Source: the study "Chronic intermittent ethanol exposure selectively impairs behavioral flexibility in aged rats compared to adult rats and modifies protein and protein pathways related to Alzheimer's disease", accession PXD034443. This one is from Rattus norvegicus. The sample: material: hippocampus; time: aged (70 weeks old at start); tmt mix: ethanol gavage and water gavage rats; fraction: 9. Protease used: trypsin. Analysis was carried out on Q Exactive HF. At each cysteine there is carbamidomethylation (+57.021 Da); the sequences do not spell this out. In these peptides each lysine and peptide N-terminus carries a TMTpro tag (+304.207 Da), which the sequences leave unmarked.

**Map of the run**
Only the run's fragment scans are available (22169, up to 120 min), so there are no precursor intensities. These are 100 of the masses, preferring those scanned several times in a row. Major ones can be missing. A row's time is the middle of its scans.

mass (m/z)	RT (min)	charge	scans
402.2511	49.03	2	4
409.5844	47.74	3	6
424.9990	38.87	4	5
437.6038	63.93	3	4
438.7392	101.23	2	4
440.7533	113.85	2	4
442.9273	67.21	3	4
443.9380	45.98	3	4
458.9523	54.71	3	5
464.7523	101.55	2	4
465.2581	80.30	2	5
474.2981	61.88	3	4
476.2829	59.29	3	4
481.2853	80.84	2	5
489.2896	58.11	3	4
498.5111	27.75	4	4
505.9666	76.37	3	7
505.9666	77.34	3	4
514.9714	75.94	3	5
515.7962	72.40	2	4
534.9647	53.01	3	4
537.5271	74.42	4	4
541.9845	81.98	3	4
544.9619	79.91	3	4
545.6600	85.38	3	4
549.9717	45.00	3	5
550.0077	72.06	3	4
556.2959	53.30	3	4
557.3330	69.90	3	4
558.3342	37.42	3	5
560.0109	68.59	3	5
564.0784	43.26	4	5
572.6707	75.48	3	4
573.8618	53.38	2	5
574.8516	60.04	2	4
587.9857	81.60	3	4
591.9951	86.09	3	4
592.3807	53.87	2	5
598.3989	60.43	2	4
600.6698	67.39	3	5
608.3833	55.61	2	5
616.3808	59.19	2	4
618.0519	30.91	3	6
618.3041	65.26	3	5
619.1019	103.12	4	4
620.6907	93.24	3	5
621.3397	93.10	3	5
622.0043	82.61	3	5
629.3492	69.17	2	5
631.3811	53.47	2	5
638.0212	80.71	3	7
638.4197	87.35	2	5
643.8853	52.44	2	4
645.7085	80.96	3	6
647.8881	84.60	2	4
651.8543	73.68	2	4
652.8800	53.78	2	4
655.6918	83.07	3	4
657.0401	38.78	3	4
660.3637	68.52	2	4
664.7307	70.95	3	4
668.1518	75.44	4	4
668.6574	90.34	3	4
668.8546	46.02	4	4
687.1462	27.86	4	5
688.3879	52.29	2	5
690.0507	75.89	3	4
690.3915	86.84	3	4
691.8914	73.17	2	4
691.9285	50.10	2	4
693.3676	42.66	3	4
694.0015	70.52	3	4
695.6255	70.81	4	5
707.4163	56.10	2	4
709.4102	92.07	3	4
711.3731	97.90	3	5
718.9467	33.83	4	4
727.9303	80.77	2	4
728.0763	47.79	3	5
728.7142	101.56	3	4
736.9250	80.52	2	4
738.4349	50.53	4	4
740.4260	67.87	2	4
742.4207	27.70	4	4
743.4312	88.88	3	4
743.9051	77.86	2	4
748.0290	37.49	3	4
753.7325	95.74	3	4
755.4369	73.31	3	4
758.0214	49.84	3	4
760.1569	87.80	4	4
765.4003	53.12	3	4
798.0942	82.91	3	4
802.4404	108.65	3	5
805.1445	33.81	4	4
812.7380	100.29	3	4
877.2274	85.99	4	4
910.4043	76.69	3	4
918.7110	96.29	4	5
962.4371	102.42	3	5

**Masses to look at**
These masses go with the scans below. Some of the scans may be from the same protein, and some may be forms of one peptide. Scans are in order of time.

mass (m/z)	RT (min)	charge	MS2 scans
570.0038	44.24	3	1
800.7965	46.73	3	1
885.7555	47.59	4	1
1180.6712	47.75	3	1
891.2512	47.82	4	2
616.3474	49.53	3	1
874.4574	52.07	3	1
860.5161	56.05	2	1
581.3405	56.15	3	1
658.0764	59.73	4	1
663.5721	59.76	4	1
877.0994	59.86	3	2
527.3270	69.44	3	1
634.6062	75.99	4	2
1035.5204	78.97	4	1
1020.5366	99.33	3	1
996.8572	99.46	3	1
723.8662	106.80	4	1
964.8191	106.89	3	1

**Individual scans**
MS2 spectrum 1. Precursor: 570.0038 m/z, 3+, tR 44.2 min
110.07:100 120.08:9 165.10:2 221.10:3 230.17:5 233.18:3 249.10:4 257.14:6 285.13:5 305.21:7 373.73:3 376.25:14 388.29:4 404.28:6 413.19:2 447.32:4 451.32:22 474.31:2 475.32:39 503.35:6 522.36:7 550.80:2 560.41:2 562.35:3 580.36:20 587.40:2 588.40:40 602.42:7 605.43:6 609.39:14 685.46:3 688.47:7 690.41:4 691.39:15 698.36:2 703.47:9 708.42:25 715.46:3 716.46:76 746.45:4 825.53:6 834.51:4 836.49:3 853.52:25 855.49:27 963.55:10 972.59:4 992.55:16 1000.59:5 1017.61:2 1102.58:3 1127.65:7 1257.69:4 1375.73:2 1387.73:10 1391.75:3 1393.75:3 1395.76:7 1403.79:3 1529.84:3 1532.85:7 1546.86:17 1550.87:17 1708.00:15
Best candidate: AVIQHFQEK
Probability correct: 99%
From: Amyloid-beta precursor protein (App, P08592)
Peak assignments: 451.32: y1, 580.36: y2, 708.42: y3, 855.49: y4, 992.55: y5, 376.25: b1, 475.32: b2, 588.40: b3, 716.46: b4, 853.52: b5, 1000.59: b6, 1257.69: b8, 562.35: y2-18, 690.41: y3-18, 691.39: y3-17, 836.49: b5-17, 447.32: a2, 560.41: a3, 688.47: a4, 825.53: a5, 972.59: a6, 1708.00: parent, 257.14: int. HF-28, 285.13: int. HF, 413.19: int. QHF, 110.07: imm H, 120.08: imm F, 305.21: tag ion

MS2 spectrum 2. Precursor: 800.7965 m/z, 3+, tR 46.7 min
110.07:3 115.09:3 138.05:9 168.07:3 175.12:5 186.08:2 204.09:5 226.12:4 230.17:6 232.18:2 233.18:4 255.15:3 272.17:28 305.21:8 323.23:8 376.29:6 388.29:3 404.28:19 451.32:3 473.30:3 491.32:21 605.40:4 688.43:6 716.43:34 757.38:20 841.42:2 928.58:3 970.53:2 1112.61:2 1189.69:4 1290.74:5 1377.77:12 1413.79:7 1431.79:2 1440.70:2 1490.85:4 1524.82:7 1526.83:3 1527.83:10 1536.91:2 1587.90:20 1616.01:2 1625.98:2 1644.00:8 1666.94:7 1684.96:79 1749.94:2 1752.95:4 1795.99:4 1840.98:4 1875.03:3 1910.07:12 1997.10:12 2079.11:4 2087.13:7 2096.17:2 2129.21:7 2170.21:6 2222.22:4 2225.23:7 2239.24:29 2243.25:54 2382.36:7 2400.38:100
Best candidate: VSPQPPLSTKPSTAEPR
Probability correct: 99%
From: Protein bassoon (Bsn, O88778)
Peak assignments: 175.12: y1, 272.17: y2, 757.38: y7, 1189.69: y8, 1290.74: y9, 1377.77: y10, 1490.85: y11, 1587.90: y12, 1684.96: y13, 1910.07: y15, 1997.10: y16, 404.28: b1, 491.32: b2, 716.43: b4, 1644.00: b10, 2129.21: b15, 255.15: y2-17, 1666.94: y13-18, 1795.99: y14-17, 473.30: b2-18, 1625.98: b10-18, 376.29: a1, 688.43: a4, 1616.01: a10, 2400.38: parent, 226.12: int. PQ, 928.58: int. PPLSTK, 305.21: tag ion

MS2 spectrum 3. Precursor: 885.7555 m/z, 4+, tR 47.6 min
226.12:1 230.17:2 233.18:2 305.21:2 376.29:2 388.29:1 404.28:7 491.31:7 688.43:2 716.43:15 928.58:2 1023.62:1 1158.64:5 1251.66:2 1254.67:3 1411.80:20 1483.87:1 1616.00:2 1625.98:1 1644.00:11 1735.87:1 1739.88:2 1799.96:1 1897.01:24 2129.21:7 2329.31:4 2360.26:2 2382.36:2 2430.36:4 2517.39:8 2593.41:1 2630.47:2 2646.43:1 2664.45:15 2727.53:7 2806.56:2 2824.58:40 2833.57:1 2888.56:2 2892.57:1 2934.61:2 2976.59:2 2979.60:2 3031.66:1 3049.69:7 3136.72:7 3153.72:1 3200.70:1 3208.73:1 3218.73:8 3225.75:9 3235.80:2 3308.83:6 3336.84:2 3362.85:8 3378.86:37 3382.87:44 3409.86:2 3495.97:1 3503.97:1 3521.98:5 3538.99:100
Compared with scan 2, the neutral mass is about 1139.63 Da heavier. Recurring here: scan 2's b1, b2, b4, b10 and b15. Shifted by that mass: scan 2's y2 to 1411.80 (y11 here), y7 to 1897.01 (y16 here), y8 to 2329.31 (y17 here), y9 to 2430.36 (y18 here), y10 to 2517.39 (y19 here).
Best candidate: VSPQPPLSTKPSTAEPRPPAGEAQGK
Probability correct: 99%
From: Protein bassoon (Bsn, O88778)
Peak assignments: 1158.64: y9, 1411.80: y11, 1799.96: y15, 1897.01: y16, 2329.31: y17, 2430.36: y18, 2517.39: y19, 2630.47: y20, 2727.53: y21, 2824.58: y22, 3049.69: y24, 3136.72: y25, 404.28: b1, 491.31: b2, 716.43: b4, 1023.62: b7, 1644.00: b10, 2129.21: b15, 2382.36: b17, 2833.57: b22, 2806.56: y22-18, 2934.61: y23-18, 3031.66: y24-18, 1625.98: b10-18, 376.29: a1, 688.43: a4, 1616.00: a10, 226.12: int. PQ, 928.58: int. PPLSTK, 305.21: tag ion

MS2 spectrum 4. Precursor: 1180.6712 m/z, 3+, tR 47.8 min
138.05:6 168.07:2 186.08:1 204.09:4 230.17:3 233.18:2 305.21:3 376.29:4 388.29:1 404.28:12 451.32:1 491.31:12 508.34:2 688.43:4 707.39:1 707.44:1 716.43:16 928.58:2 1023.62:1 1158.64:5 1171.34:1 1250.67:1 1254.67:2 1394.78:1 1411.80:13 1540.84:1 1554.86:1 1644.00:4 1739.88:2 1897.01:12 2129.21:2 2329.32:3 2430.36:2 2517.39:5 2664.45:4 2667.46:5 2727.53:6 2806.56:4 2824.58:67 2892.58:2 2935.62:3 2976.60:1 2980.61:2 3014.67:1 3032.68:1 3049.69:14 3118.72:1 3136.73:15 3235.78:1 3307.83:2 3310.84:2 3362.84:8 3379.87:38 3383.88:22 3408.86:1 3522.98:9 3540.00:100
Same neutral mass as scan 3, at another charge and at about the same time. Recurring here: that scan's y16, y17, y18, y19, y21, y22, y24 and y25.
Best candidate: VSPQPPLSTKPSTAEPRPPAGEAQGK
Probability correct: 99%
From: Protein bassoon (Bsn, O88778)
Peak assignments: 451.32: y1, 508.34: y2, 707.44: y4, 1158.64: y9, 1411.80: y11, 1540.84: y12, 1897.01: y16, 2329.32: y17, 2430.36: y18, 2517.39: y19, 2727.53: y21, 2824.58: y22, 3049.69: y24, 3136.73: y25, 404.28: b1, 491.31: b2, 716.43: b4, 1023.62: b7, 1644.00: b10, 2129.21: b15, 3032.68: b24, 1394.78: y11-17, 2806.56: y22-18, 2935.62: y23-17, 3118.72: y25-18, 3014.67: b24-18, 376.29: a1, 688.43: a4, 3540.00: parent, 928.58: int. PPLSTK, 305.21: tag ion

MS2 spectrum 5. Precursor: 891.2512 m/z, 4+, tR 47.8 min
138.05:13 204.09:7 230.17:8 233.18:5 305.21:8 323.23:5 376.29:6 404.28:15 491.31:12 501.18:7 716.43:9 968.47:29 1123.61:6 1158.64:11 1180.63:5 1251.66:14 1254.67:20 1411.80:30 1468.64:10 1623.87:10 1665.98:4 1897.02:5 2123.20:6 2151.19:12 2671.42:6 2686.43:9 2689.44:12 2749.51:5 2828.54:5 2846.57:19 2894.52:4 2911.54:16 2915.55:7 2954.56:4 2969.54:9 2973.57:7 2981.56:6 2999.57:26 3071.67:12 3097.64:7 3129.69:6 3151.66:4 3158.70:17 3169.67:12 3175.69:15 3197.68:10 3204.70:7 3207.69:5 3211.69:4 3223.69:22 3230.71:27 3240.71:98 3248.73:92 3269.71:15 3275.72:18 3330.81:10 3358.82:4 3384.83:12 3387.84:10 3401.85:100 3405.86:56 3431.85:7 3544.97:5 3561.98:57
Best candidate: not identified

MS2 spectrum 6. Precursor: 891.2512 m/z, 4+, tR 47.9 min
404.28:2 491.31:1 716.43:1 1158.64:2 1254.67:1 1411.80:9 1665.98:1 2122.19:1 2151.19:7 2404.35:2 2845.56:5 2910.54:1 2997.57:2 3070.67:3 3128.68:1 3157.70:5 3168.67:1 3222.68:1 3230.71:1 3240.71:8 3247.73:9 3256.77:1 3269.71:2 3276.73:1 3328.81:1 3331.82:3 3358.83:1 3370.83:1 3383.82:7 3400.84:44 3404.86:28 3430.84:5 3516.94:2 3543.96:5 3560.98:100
Best candidate: VSPQPPLSTKPSTAEPRPPAGEAQGK with a sodium ion in place of a proton (+21.982 Da); the site is not settled
Probability correct: 40%
Other possibilities: something unlisted, probability 60%
From: Protein bassoon (Bsn, O88778), if the peptide is right
Peak assignments: 1158.64: y9, 1411.80: y11, 404.28: b1, 491.31: b2, 716.43: b4, 2151.19: b15, 2404.35: b17

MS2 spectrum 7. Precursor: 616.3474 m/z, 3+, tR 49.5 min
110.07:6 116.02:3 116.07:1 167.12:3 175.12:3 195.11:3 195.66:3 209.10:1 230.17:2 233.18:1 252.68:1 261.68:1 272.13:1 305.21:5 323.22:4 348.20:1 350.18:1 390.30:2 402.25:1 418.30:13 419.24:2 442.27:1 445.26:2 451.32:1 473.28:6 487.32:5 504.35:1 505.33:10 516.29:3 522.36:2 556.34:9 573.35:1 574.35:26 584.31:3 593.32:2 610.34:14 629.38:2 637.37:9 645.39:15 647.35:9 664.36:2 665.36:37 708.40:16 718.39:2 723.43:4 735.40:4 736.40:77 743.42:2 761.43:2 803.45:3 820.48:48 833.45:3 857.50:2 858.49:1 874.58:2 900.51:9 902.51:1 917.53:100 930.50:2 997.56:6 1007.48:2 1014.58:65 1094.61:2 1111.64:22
Best candidate: LSCAPPPPIHAINR
Probability correct: 99%
From: Solute carrier family 23 member 2 (Slc23a2, Q9WTW8)
Peak assignments: 175.12: y1, 402.25: y3, 473.28: y4, 610.34: y5, 723.43: y6, 820.48: y7, 917.53: y8, 1014.58: y9, 1111.64: y10, 418.30: b1, 505.33: b2, 665.36: b3, 736.40: b4, 833.45: b5, 930.50: b6, 272.13: y2-17, 593.32: y5-17, 803.45: y7-17, 900.51: y8-17, 997.56: y9-17, 1094.61: y10-17, 487.32: b2-18, 647.35: b3-18, 718.39: b4-18, 390.30: a1, 637.37: a3, 708.40: a4, 902.51: a6, 167.12: int. PP-28, 195.11: int. PP, 209.10: int. HA, 348.20: int. PIH, 419.24: int. PIHA, 445.26: int. PPIH, 516.29: int. PPIHA, 629.38: int. PPIHAI, 110.07: imm H, 305.21: tag ion

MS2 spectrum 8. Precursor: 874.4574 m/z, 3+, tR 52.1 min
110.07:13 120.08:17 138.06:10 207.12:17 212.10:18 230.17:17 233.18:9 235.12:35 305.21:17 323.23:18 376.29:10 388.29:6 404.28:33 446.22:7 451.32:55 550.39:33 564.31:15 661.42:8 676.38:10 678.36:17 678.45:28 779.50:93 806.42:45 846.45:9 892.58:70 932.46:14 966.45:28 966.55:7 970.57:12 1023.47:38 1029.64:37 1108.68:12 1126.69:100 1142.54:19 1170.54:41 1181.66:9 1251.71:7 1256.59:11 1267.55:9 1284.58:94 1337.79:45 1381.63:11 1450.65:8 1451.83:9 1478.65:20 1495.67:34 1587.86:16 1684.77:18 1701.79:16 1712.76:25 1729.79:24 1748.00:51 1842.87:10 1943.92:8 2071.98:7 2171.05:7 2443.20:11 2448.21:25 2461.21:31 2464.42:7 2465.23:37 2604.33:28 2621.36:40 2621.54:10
Best candidate: VCNQCGFNPNPHLTQVK
Probability correct: 99%
From: Protein bassoon (Bsn, O88778)
Peak assignments: 451.32: y1, 550.39: y2, 678.45: y3, 779.50: y4, 892.58: y5, 1029.64: y6, 1126.69: y7, 1337.79: y9, 1451.83: y10, 404.28: b1, 564.31: b2, 678.36: b3, 806.42: b4, 966.45: b5, 1023.47: b6, 1170.54: b7, 1284.58: b8, 1381.63: b9, 1495.67: b10, 1729.79: b12, 1842.87: b13, 1943.92: b14, 2071.98: b15, 2171.05: b16, 661.42: y3-17, 1108.68: y7-18, 1267.55: b8-17, 1478.65: b10-17, 1712.76: b12-17, 376.29: a1, 1142.54: a7, 1256.59: a8, 1701.79: a12, 2621.36: parent, 207.12: int. PH-28, 212.10: int. NP, 235.12: int. PH, 446.22: int. PNPH, 676.38: int. PHLTQV, 110.07: imm H, 120.08: imm F, 305.21: tag ion

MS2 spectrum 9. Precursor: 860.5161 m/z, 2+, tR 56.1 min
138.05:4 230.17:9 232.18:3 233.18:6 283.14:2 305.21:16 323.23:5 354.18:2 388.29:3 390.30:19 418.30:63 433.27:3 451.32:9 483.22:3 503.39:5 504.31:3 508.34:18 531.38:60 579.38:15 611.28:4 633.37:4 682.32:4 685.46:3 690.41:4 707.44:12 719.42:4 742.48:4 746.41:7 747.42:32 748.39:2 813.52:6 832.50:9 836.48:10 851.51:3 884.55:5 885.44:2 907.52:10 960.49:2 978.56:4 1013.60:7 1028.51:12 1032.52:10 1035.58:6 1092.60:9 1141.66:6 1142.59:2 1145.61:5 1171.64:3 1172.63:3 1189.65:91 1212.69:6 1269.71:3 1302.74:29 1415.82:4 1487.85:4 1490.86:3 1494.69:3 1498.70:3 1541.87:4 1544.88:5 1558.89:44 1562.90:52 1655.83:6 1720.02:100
Best candidate: ILPGGAAEQAGK
Probability correct: 99%
From: Protein bassoon (Bsn, O88778)
Peak assignments: 451.32: y1, 508.34: y2, 579.38: y3, 707.44: y4, 836.48: y5, 907.52: y6, 978.56: y7, 1035.58: y8, 1092.60: y9, 1189.65: y10, 1302.74: y11, 418.30: b1, 531.38: b2, 685.46: b4, 742.48: b5, 813.52: b6, 884.55: b7, 1013.60: b8, 1141.66: b9, 1212.69: b10, 1269.71: b11, 690.41: y4-17, 1171.64: y10-18, 1172.63: y10-17, 390.30: a1, 503.39: a2, 851.51: parent-18(2+), 1720.02: parent, 283.14: int. PGGA, 354.18: int. PGGAA, 483.22: int. PGGAAE, 305.21: tag ion

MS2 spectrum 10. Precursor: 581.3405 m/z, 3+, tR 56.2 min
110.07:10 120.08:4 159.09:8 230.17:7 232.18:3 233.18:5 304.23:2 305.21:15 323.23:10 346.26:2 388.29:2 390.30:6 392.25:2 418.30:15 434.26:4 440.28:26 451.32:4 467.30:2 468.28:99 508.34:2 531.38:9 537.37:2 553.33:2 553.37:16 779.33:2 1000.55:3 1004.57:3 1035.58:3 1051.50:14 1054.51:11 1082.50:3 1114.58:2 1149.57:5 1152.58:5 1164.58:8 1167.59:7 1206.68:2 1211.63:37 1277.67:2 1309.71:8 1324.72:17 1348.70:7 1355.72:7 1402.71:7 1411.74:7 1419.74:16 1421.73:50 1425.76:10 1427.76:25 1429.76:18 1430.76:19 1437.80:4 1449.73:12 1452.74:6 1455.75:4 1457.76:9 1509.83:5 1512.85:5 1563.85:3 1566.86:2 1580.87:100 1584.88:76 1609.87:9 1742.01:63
Best candidate: ILPGGAAEQAGK, carrying a sodium ion in place of a proton (+21.982 Da) at an undetermined site
Probability correct: 40%
Other possibilities: something unlisted, probability 60%
From: Protein bassoon (Bsn, O88778), if the peptide is right
Peak assignments: 451.32: y1, 508.34: y2, 1114.58: y9, 1211.63: y10, 1324.72: y11, 418.30: b1, 531.38: b2, 1035.58: b8, 390.30: a1, 1742.01: parent, 305.21: tag ion

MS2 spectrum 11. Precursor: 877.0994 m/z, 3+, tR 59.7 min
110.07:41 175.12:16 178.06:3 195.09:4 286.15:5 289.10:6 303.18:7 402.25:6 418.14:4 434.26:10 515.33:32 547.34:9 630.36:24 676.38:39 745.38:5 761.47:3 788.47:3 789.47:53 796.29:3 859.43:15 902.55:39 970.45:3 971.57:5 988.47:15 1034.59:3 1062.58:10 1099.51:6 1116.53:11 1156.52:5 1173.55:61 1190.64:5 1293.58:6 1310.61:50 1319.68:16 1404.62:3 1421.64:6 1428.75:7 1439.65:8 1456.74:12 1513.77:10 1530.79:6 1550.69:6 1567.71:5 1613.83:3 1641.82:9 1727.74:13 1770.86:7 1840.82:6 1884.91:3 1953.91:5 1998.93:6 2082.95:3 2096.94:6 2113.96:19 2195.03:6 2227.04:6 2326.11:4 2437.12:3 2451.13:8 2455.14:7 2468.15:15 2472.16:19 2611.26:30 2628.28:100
Best candidate: EIELLCQEHGQENDDLVQR
Probability correct: 99%
From: Microtubule-associated protein RP/EB family member 2 (Mapre2, Q3B8Q0)
Peak assignments: 175.12: y1, 303.18: y2, 402.25: y3, 515.33: y4, 630.36: y5, 745.38: y6, 859.43: y7, 988.47: y8, 1116.53: y9, 1173.55: y10, 1310.61: y11, 1439.65: y12, 1567.71: y13, 1727.74: y14, 1840.82: y15, 1953.91: y16, 2082.95: y17, 434.26: b1, 547.34: b2, 676.38: b3, 789.47: b4, 902.55: b5, 1062.58: b6, 1190.64: b7, 1319.68: b8, 1456.74: b9, 1513.77: b10, 1641.82: b11, 1770.86: b12, 1884.91: b13, 286.15: y2-17, 970.45: y8-18, 1099.51: y9-17, 1156.52: y10-17, 1293.58: y11-17, 1421.64: y12-18, 1550.69: y13-17, 2096.94: b15-18, 761.47: a4, 1034.59: a6, 1428.75: a9, 1613.83: a11, 195.09: int. HG, 289.10: int. CQ, 418.14: int. CQE, 110.07: imm H

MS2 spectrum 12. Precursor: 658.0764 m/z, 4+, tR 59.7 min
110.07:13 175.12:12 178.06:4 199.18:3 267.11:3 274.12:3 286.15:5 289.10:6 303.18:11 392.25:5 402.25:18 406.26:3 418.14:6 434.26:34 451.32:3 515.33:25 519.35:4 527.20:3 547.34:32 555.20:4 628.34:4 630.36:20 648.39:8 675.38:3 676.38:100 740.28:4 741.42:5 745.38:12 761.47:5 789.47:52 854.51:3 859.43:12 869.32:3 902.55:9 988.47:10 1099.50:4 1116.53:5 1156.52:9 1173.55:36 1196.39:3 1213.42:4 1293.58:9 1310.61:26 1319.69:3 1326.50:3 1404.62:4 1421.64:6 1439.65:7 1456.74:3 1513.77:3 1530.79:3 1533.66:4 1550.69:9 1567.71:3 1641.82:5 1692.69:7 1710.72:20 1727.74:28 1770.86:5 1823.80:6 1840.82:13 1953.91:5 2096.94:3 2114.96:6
Same neutral mass as scan 11, at another charge and at about the same time. Recurring here: scan 11's y9, y10, y11, y12, y13, y14, y15 and y16.
Best candidate: EIELLCQEHGQENDDLVQR
Probability correct: 99%
From: Microtubule-associated protein RP/EB family member 2 (Mapre2, Q3B8Q0)
Peak assignments: 175.12: y1, 303.18: y2, 402.25: y3, 515.33: y4, 630.36: y5, 745.38: y6, 859.43: y7, 988.47: y8, 1116.53: y9, 1173.55: y10, 1310.61: y11, 1439.65: y12, 1567.71: y13, 1727.74: y14, 1840.82: y15, 1953.91: y16, 434.26: b1, 547.34: b2, 676.38: b3, 789.47: b4, 902.55: b5, 1319.69: b8, 1456.74: b9, 1513.77: b10, 1641.82: b11, 1770.86: b12, 2114.96: b15, 286.15: y2-17, 1099.50: y9-17, 1156.52: y10-17, 1293.58: y11-17, 1421.64: y12-18, 1550.69: y13-17, 1710.72: y14-17, 1823.80: y15-17, 2096.94: b15-18, 406.26: a1, 519.35: a2, 648.39: a3, 761.47: a4, 267.11: int. EH, 274.12: int. LC, 289.10: int. CQ, 418.14: int. CQE, 555.20: int. CQEH, 110.07: imm H

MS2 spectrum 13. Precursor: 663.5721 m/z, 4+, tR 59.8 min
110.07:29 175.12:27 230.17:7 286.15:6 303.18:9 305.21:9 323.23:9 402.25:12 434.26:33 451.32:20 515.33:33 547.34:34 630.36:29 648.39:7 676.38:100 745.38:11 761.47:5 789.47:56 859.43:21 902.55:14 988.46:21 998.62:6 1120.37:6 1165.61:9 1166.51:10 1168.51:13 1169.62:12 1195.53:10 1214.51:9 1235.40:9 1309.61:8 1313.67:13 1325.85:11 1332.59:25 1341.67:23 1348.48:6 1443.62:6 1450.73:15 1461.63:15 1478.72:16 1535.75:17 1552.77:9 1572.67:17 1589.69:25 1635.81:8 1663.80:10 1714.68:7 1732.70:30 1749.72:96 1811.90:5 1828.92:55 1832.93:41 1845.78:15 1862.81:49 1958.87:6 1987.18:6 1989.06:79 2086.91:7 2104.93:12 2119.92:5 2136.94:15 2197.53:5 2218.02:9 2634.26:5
Relative to scan 12, the neutral mass is about 21.98 Da heavier. Recurring here: scan 12's y1, y2, y3, y4, y5, y6, y7 and y8. Shifted by that mass: that scan's b8 to 1341.67, b9 to 1478.72, b10 to 1535.75, b11 to 1663.80, b15 to 2136.94.
Best candidate: EIELLCQEHGQENDDLVQR, carrying a sodium ion in place of a proton (+21.982 Da) at an undetermined site
Probability correct: 90%
From: Microtubule-associated protein RP/EB family member 2 (Mapre2, Q3B8Q0)
Peak assignments: 175.12: y1, 303.18: y2, 402.25: y3, 515.33: y4, 630.36: y5, 745.38: y6, 859.43: y7, 988.46: y8, 1461.63: y12, 1589.69: y13, 1749.72: y14, 1862.81: y15, 2104.93: y17, 2218.02: y18, 434.26: b1, 547.34: b2, 676.38: b3, 789.47: b4, 902.55: b5, 1341.67: b8, 1478.72: b9, 1535.75: b10, 1663.80: b11, 2136.94: b15, 286.15: y2-17, 1443.62: y12-18, 1572.67: y13-17, 1732.70: y14-17, 1845.78: y15-17, 1958.87: y16-17, 2086.91: y17-18, 2119.92: b15-17, 648.39: a3, 761.47: a4, 1313.67: a8, 1450.73: a9, 1635.81: a11, 110.07: imm H, 305.21: tag ion

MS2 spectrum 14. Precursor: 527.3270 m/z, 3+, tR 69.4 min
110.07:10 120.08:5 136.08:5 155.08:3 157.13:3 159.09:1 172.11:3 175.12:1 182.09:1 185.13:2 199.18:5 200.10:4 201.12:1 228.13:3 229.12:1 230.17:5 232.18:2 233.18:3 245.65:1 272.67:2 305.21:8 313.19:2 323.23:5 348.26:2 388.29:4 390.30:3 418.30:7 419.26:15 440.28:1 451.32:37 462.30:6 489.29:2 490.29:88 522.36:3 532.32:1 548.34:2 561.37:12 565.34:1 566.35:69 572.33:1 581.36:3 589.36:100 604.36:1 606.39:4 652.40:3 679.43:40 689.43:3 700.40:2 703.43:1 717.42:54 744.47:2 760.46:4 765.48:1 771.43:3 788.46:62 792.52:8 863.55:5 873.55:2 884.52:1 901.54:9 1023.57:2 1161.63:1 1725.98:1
Best candidate: NAVQALIDK
Probability correct: 99%
From: Transmembrane protein 68 (Tmem68, D3ZF19)
Peak assignments: 451.32: y1, 566.35: y2, 679.43: y3, 792.52: y4, 863.55: y5, 581.36: y8(2+), 419.26: b1, 490.29: b2, 589.36: b3, 717.42: b4, 788.46: b5, 901.54: b6, 548.34: y2-18, 572.33: b3-17, 700.40: b4-17, 771.43: b5-17, 884.52: b6-17, 462.30: a2, 561.37: a3, 689.43: a4, 760.46: a5, 873.55: a6, 157.13: int. AL-28, 172.11: int. QA-28, 185.13: int. AL, 200.10: int. QA, 201.12: int. ID-28, 228.13: int. VQ, 229.12: int. ID, 313.19: int. QAL, 305.21: tag ion

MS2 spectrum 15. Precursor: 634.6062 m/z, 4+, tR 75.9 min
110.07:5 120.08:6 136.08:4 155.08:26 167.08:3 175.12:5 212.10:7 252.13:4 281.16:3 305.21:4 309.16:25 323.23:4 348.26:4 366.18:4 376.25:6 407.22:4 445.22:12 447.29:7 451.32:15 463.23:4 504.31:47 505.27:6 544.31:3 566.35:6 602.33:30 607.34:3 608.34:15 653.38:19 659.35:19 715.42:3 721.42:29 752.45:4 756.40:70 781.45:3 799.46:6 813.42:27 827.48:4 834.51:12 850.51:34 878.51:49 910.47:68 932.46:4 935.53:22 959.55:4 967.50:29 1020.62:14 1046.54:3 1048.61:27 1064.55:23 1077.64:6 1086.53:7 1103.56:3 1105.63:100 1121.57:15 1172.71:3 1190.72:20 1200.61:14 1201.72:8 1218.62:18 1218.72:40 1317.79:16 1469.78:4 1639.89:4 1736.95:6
Best candidate: no peptide assigned

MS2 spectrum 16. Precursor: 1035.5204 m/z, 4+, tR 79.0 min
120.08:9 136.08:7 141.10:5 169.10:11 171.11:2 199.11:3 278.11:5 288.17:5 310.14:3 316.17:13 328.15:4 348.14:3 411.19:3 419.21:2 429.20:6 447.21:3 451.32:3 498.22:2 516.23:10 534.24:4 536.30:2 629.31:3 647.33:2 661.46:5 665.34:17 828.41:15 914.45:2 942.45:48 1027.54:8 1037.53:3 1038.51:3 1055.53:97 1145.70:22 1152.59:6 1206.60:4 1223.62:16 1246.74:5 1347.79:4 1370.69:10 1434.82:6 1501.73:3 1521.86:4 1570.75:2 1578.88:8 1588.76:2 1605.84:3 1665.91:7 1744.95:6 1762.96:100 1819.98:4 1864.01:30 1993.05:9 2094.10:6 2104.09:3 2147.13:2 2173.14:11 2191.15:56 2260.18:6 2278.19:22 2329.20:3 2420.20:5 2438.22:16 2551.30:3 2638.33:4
Best candidate: SGSEYNLPAFMSLCSPTETPSGSSTTPSSGRPLK
Probability correct: 99%
From: Protein bassoon (Bsn, O88778)
Peak assignments: 451.32: y1, 661.46: y3, 1145.70: y8, 1246.74: y9, 1347.79: y10, 1434.82: y11, 1521.86: y12, 1578.88: y13, 1665.91: y14, 1762.96: y15, 1864.01: y16, 1993.05: y17, 2094.10: y18, 2191.15: y19, 2278.19: y20, 2438.22: y21, 2551.30: y22, 2638.33: y23, 536.30: b3, 665.34: b4, 828.41: b5, 942.45: b6, 1055.53: b7, 1152.59: b8, 1223.62: b9, 1370.69: b10, 1501.73: b11, 1588.76: b12, 1744.95: y15-18, 2173.14: y19-18, 2260.18: y20-18, 2420.20: y21-18, 647.33: b4-18, 1037.53: b7-18, 1038.51: b7-17, 1206.60: b9-17, 1570.75: b12-18, 914.45: a6, 1027.54: a7, 141.10: int. PA-28, 169.10: int. PA, 171.11: int. PT-28, 199.11: int. PT, 278.11: int. YN, 310.14: int. PTE-18, 316.17: int. PAF, 328.15: int. PTE, 429.20: int. PTET, 447.21: int. PAFM, 534.24: int. PAFMS, 120.08: imm F, 136.08: imm Y

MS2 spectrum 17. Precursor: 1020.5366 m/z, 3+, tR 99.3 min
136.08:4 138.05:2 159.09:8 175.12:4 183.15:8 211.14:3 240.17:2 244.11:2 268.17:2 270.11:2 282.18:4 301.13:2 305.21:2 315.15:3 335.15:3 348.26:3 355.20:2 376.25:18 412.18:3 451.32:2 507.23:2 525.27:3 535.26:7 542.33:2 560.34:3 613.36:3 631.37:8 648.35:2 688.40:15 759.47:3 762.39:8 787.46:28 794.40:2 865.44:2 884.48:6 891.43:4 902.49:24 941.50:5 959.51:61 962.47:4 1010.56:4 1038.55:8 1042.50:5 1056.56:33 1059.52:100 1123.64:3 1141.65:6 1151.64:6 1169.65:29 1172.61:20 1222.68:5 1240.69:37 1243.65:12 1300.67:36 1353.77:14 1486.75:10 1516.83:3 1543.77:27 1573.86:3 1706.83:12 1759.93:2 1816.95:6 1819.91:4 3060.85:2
Best candidate: APSAGVDGPLALYGWGALPAENISLCR
Probability correct: 99%
From: Protein bassoon (Bsn, O88778)
Peak assignments: 175.12: y1, 335.15: y2, 535.26: y4, 648.35: y5, 762.39: y6, 891.43: y7, 962.47: y8, 1059.52: y9, 1172.61: y10, 1243.65: y11, 1300.67: y12, 1486.75: y13, 1543.77: y14, 1706.83: y15, 1819.91: y16, 376.25: b1, 560.34: b3, 631.37: b4, 688.40: b5, 787.46: b6, 902.49: b7, 959.51: b8, 1056.56: b9, 1169.65: b10, 1240.69: b11, 1353.77: b12, 1516.83: b13, 1573.86: b14, 1759.93: b15, 1816.95: b16, 1042.50: y9-17, 542.33: b3-18, 613.36: b4-18, 884.48: b7-18, 941.50: b8-18, 1038.55: b9-18, 1151.64: b10-18, 1222.68: b11-18, 348.26: a1, 759.47: a6, 1141.65: a10, 183.15: int. PL-28, 211.14: int. PL, 244.11: int. GW, 268.17: int. GPL, 270.11: int. DGP, 282.18: int. PLA, 301.13: int. GWG, 315.15: int. WGA, 412.18: int. PAEN, 525.27: int. PAENI, 136.08: imm Y, 159.09: imm W, 305.21: tag ion

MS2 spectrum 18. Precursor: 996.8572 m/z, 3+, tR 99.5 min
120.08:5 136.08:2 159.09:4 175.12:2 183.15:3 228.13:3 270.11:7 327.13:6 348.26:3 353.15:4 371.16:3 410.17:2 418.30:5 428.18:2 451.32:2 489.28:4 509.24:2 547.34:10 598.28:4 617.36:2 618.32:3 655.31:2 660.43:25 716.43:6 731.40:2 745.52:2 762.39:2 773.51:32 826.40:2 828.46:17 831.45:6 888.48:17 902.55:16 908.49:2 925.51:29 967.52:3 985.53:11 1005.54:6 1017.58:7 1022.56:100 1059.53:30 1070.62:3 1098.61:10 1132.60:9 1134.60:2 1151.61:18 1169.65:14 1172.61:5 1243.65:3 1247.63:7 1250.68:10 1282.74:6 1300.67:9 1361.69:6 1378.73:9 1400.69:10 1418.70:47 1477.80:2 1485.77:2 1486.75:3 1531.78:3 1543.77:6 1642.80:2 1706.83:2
Relative to scan 17, this peptide measures about 71.04 Da lighter. Recurring here: that scan's y6, y9, y10, y11, y12, y13, y14 and y15. Shifted by that mass: that scan's b5 to 617.36 (b4 here), b6 to 716.43 (b5 here), b7 to 831.45 (b6 here), b8 to 888.48 (b7 here), b9 to 985.53 (b8 here).
Best candidate: PSAGVDGPLALYGWGALPAENISLCR
Probability correct: 99%
From: Protein bassoon (Bsn, O88778)
Peak assignments: 175.12: y1, 762.39: y6, 1059.53: y9, 1172.61: y10, 1243.65: y11, 1300.67: y12, 1486.75: y13, 1543.77: y14, 1706.83: y15, 617.36: b4, 716.43: b5, 831.45: b6, 888.48: b7, 985.53: b8, 1098.61: b9, 1169.65: b10, 1282.74: b11, 967.52: b8-18, 1070.62: a9, 228.13: int. AGV, 270.11: int. DGP, 136.08: imm Y, 159.09: imm W

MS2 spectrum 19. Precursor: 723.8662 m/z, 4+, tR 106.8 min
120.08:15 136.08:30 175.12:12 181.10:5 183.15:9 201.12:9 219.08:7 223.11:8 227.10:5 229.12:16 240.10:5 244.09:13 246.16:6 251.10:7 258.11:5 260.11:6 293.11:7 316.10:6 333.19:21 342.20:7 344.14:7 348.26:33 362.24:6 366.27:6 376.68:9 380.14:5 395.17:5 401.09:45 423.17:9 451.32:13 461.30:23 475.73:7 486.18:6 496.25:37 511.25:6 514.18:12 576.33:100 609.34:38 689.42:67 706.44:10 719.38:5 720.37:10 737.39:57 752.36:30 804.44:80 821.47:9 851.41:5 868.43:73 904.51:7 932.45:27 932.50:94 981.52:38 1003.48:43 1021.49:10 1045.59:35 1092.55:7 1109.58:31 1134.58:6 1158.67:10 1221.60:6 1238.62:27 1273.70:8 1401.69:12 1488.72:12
Best candidate: GVDLDQLLDMSYEQLMQLYSAR
Probability correct: 99%
From: Small ribosomal subunit protein uS19 (Rps15, P62845)
Peak assignments: 175.12: y1, 246.16: y2, 333.19: y3, 496.25: y4, 609.34: y5, 737.39: y6, 868.43: y7, 981.52: y8, 1109.58: y9, 1238.62: y10, 1401.69: y11, 1488.72: y12, 362.24: b1, 461.30: b2, 576.33: b3, 689.42: b4, 804.44: b5, 932.50: b6, 1045.59: b7, 1158.67: b8, 1273.70: b9, 719.38: y6-18, 720.37: y6-17, 851.41: y7-17, 1092.55: y9-17, 1221.60: y10-17, 904.51: a6, 201.12: int. DL-28, 219.08: int. MS, 223.11: int. SY-28, 229.12: int. DL, 240.10: int. EQ-18, 244.09: int. DQ, 251.10: int. SY, 258.11: int. EQ, 260.11: int. MQ, 293.11: int. YE, 342.20: int. LLD, 344.14: int. DLD, 380.14: int. SYE, 136.08: imm Y

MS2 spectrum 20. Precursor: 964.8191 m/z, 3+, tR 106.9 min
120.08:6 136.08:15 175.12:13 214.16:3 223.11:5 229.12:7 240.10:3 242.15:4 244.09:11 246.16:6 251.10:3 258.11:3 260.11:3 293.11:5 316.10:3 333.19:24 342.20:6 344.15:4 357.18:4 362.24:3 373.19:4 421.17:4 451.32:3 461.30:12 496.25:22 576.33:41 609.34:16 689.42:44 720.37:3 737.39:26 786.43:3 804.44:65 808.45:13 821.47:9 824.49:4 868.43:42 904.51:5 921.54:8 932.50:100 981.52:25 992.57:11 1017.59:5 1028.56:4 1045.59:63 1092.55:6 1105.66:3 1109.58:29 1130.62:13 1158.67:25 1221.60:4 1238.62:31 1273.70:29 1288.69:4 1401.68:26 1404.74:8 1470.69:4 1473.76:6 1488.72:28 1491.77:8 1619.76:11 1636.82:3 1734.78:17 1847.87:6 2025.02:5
The same neutral mass as scan 19, in a different charge state and at about the same time. Shared peaks include that scan's y5, y6, y7, y8, y9, y10, y11 and y12.
Best candidate: GVDLDQLLDMSYEQLMQLYSAR
Probability correct: 99%
From: Small ribosomal subunit protein uS19 (Rps15, P62845)
Peak assignments: 175.12: y1, 246.16: y2, 333.19: y3, 496.25: y4, 609.34: y5, 737.39: y6, 868.43: y7, 981.52: y8, 1109.58: y9, 1238.62: y10, 1401.68: y11, 1488.72: y12, 1619.76: y13, 1734.78: y14, 1847.87: y15, 362.24: b1, 461.30: b2, 576.33: b3, 689.42: b4, 804.44: b5, 932.50: b6, 1045.59: b7, 1158.67: b8, 1273.70: b9, 1404.74: b10, 1491.77: b11, 2025.02: b15, 720.37: y6-17, 1092.55: y9-17, 1221.60: y10-17, 1470.69: y12-18, 786.43: b5-18, 1028.56: b7-17, 1473.76: b11-18, 1636.82: b12-18, 904.51: a6, 1017.59: a7, 214.16: int. QL-28, 223.11: int. SY-28, 229.12: int. DL, 240.10: int. EQ-18, 242.15: int. QL, 244.09: int. DQ, 251.10: int. SY, 258.11: int. EQ, 260.11: int. MQ, 293.11: int. YE, 342.20: int. LLD, 344.15: int. DLD, 357.18: int. LDQ, 373.19: int. QLM, 421.17: int. YEQ, 136.08: imm Y

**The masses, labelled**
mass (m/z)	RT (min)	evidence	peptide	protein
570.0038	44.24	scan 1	AVIQHFQEK	App
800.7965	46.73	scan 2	VSPQPPLSTKPSTAEPR	Bsn
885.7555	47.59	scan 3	VSPQPPLSTKPSTAEPRPPAGEAQGK	Bsn
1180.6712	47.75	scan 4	VSPQPPLSTKPSTAEPRPPAGEAQGK	Bsn
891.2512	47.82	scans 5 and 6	VSPQPPLSTKPSTAEPRPPAGEAQGK with a sodium ion in place of a proton (+21.982 Da) (unlocalised) (only a guess)	Bsn, if the peptide is right
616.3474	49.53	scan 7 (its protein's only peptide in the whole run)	LSCAPPPPIHAINR	Slc23a2 (rests on one peptide)
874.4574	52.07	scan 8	VCNQCGFNPNPHLTQVK	Bsn
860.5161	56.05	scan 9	ILPGGAAEQAGK	Bsn
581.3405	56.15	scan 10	ILPGGAAEQAGK + a sodium ion in place of a proton (+21.982 Da) (site open) (only a guess)	Bsn, if the peptide is right
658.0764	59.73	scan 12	EIELLCQEHGQENDDLVQR	Mapre2
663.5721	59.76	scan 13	EIELLCQEHGQENDDLVQR + a sodium ion in place of a proton (+21.982 Da) (site open)	Mapre2
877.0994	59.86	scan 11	EIELLCQEHGQENDDLVQR	Mapre2
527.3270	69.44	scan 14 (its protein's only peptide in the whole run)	NAVQALIDK	Tmem68 (rests on one peptide)
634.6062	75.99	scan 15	unassigned	-
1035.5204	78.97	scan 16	SGSEYNLPAFMSLCSPTETPSGSSTTPSSGRPLK	Bsn
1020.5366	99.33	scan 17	APSAGVDGPLALYGWGALPAENISLCR	Bsn
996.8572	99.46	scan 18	PSAGVDGPLALYGWGALPAENISLCR	Bsn
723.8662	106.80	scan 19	GVDLDQLLDMSYEQLMQLYSAR	Rps15
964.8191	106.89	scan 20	GVDLDQLLDMSYEQLMQLYSAR	Rps15

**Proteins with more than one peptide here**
- Scans 2, 3, 4, 8, 9, 16, 17 and 18: 7 peptides of Protein bassoon (Bsn, O88778). These scans cover residues 194-210, 299-324, 1144-1177, 1609-1635 and 3911-3922 of its 3938 residues. Scans 6 and 10 may belong here too.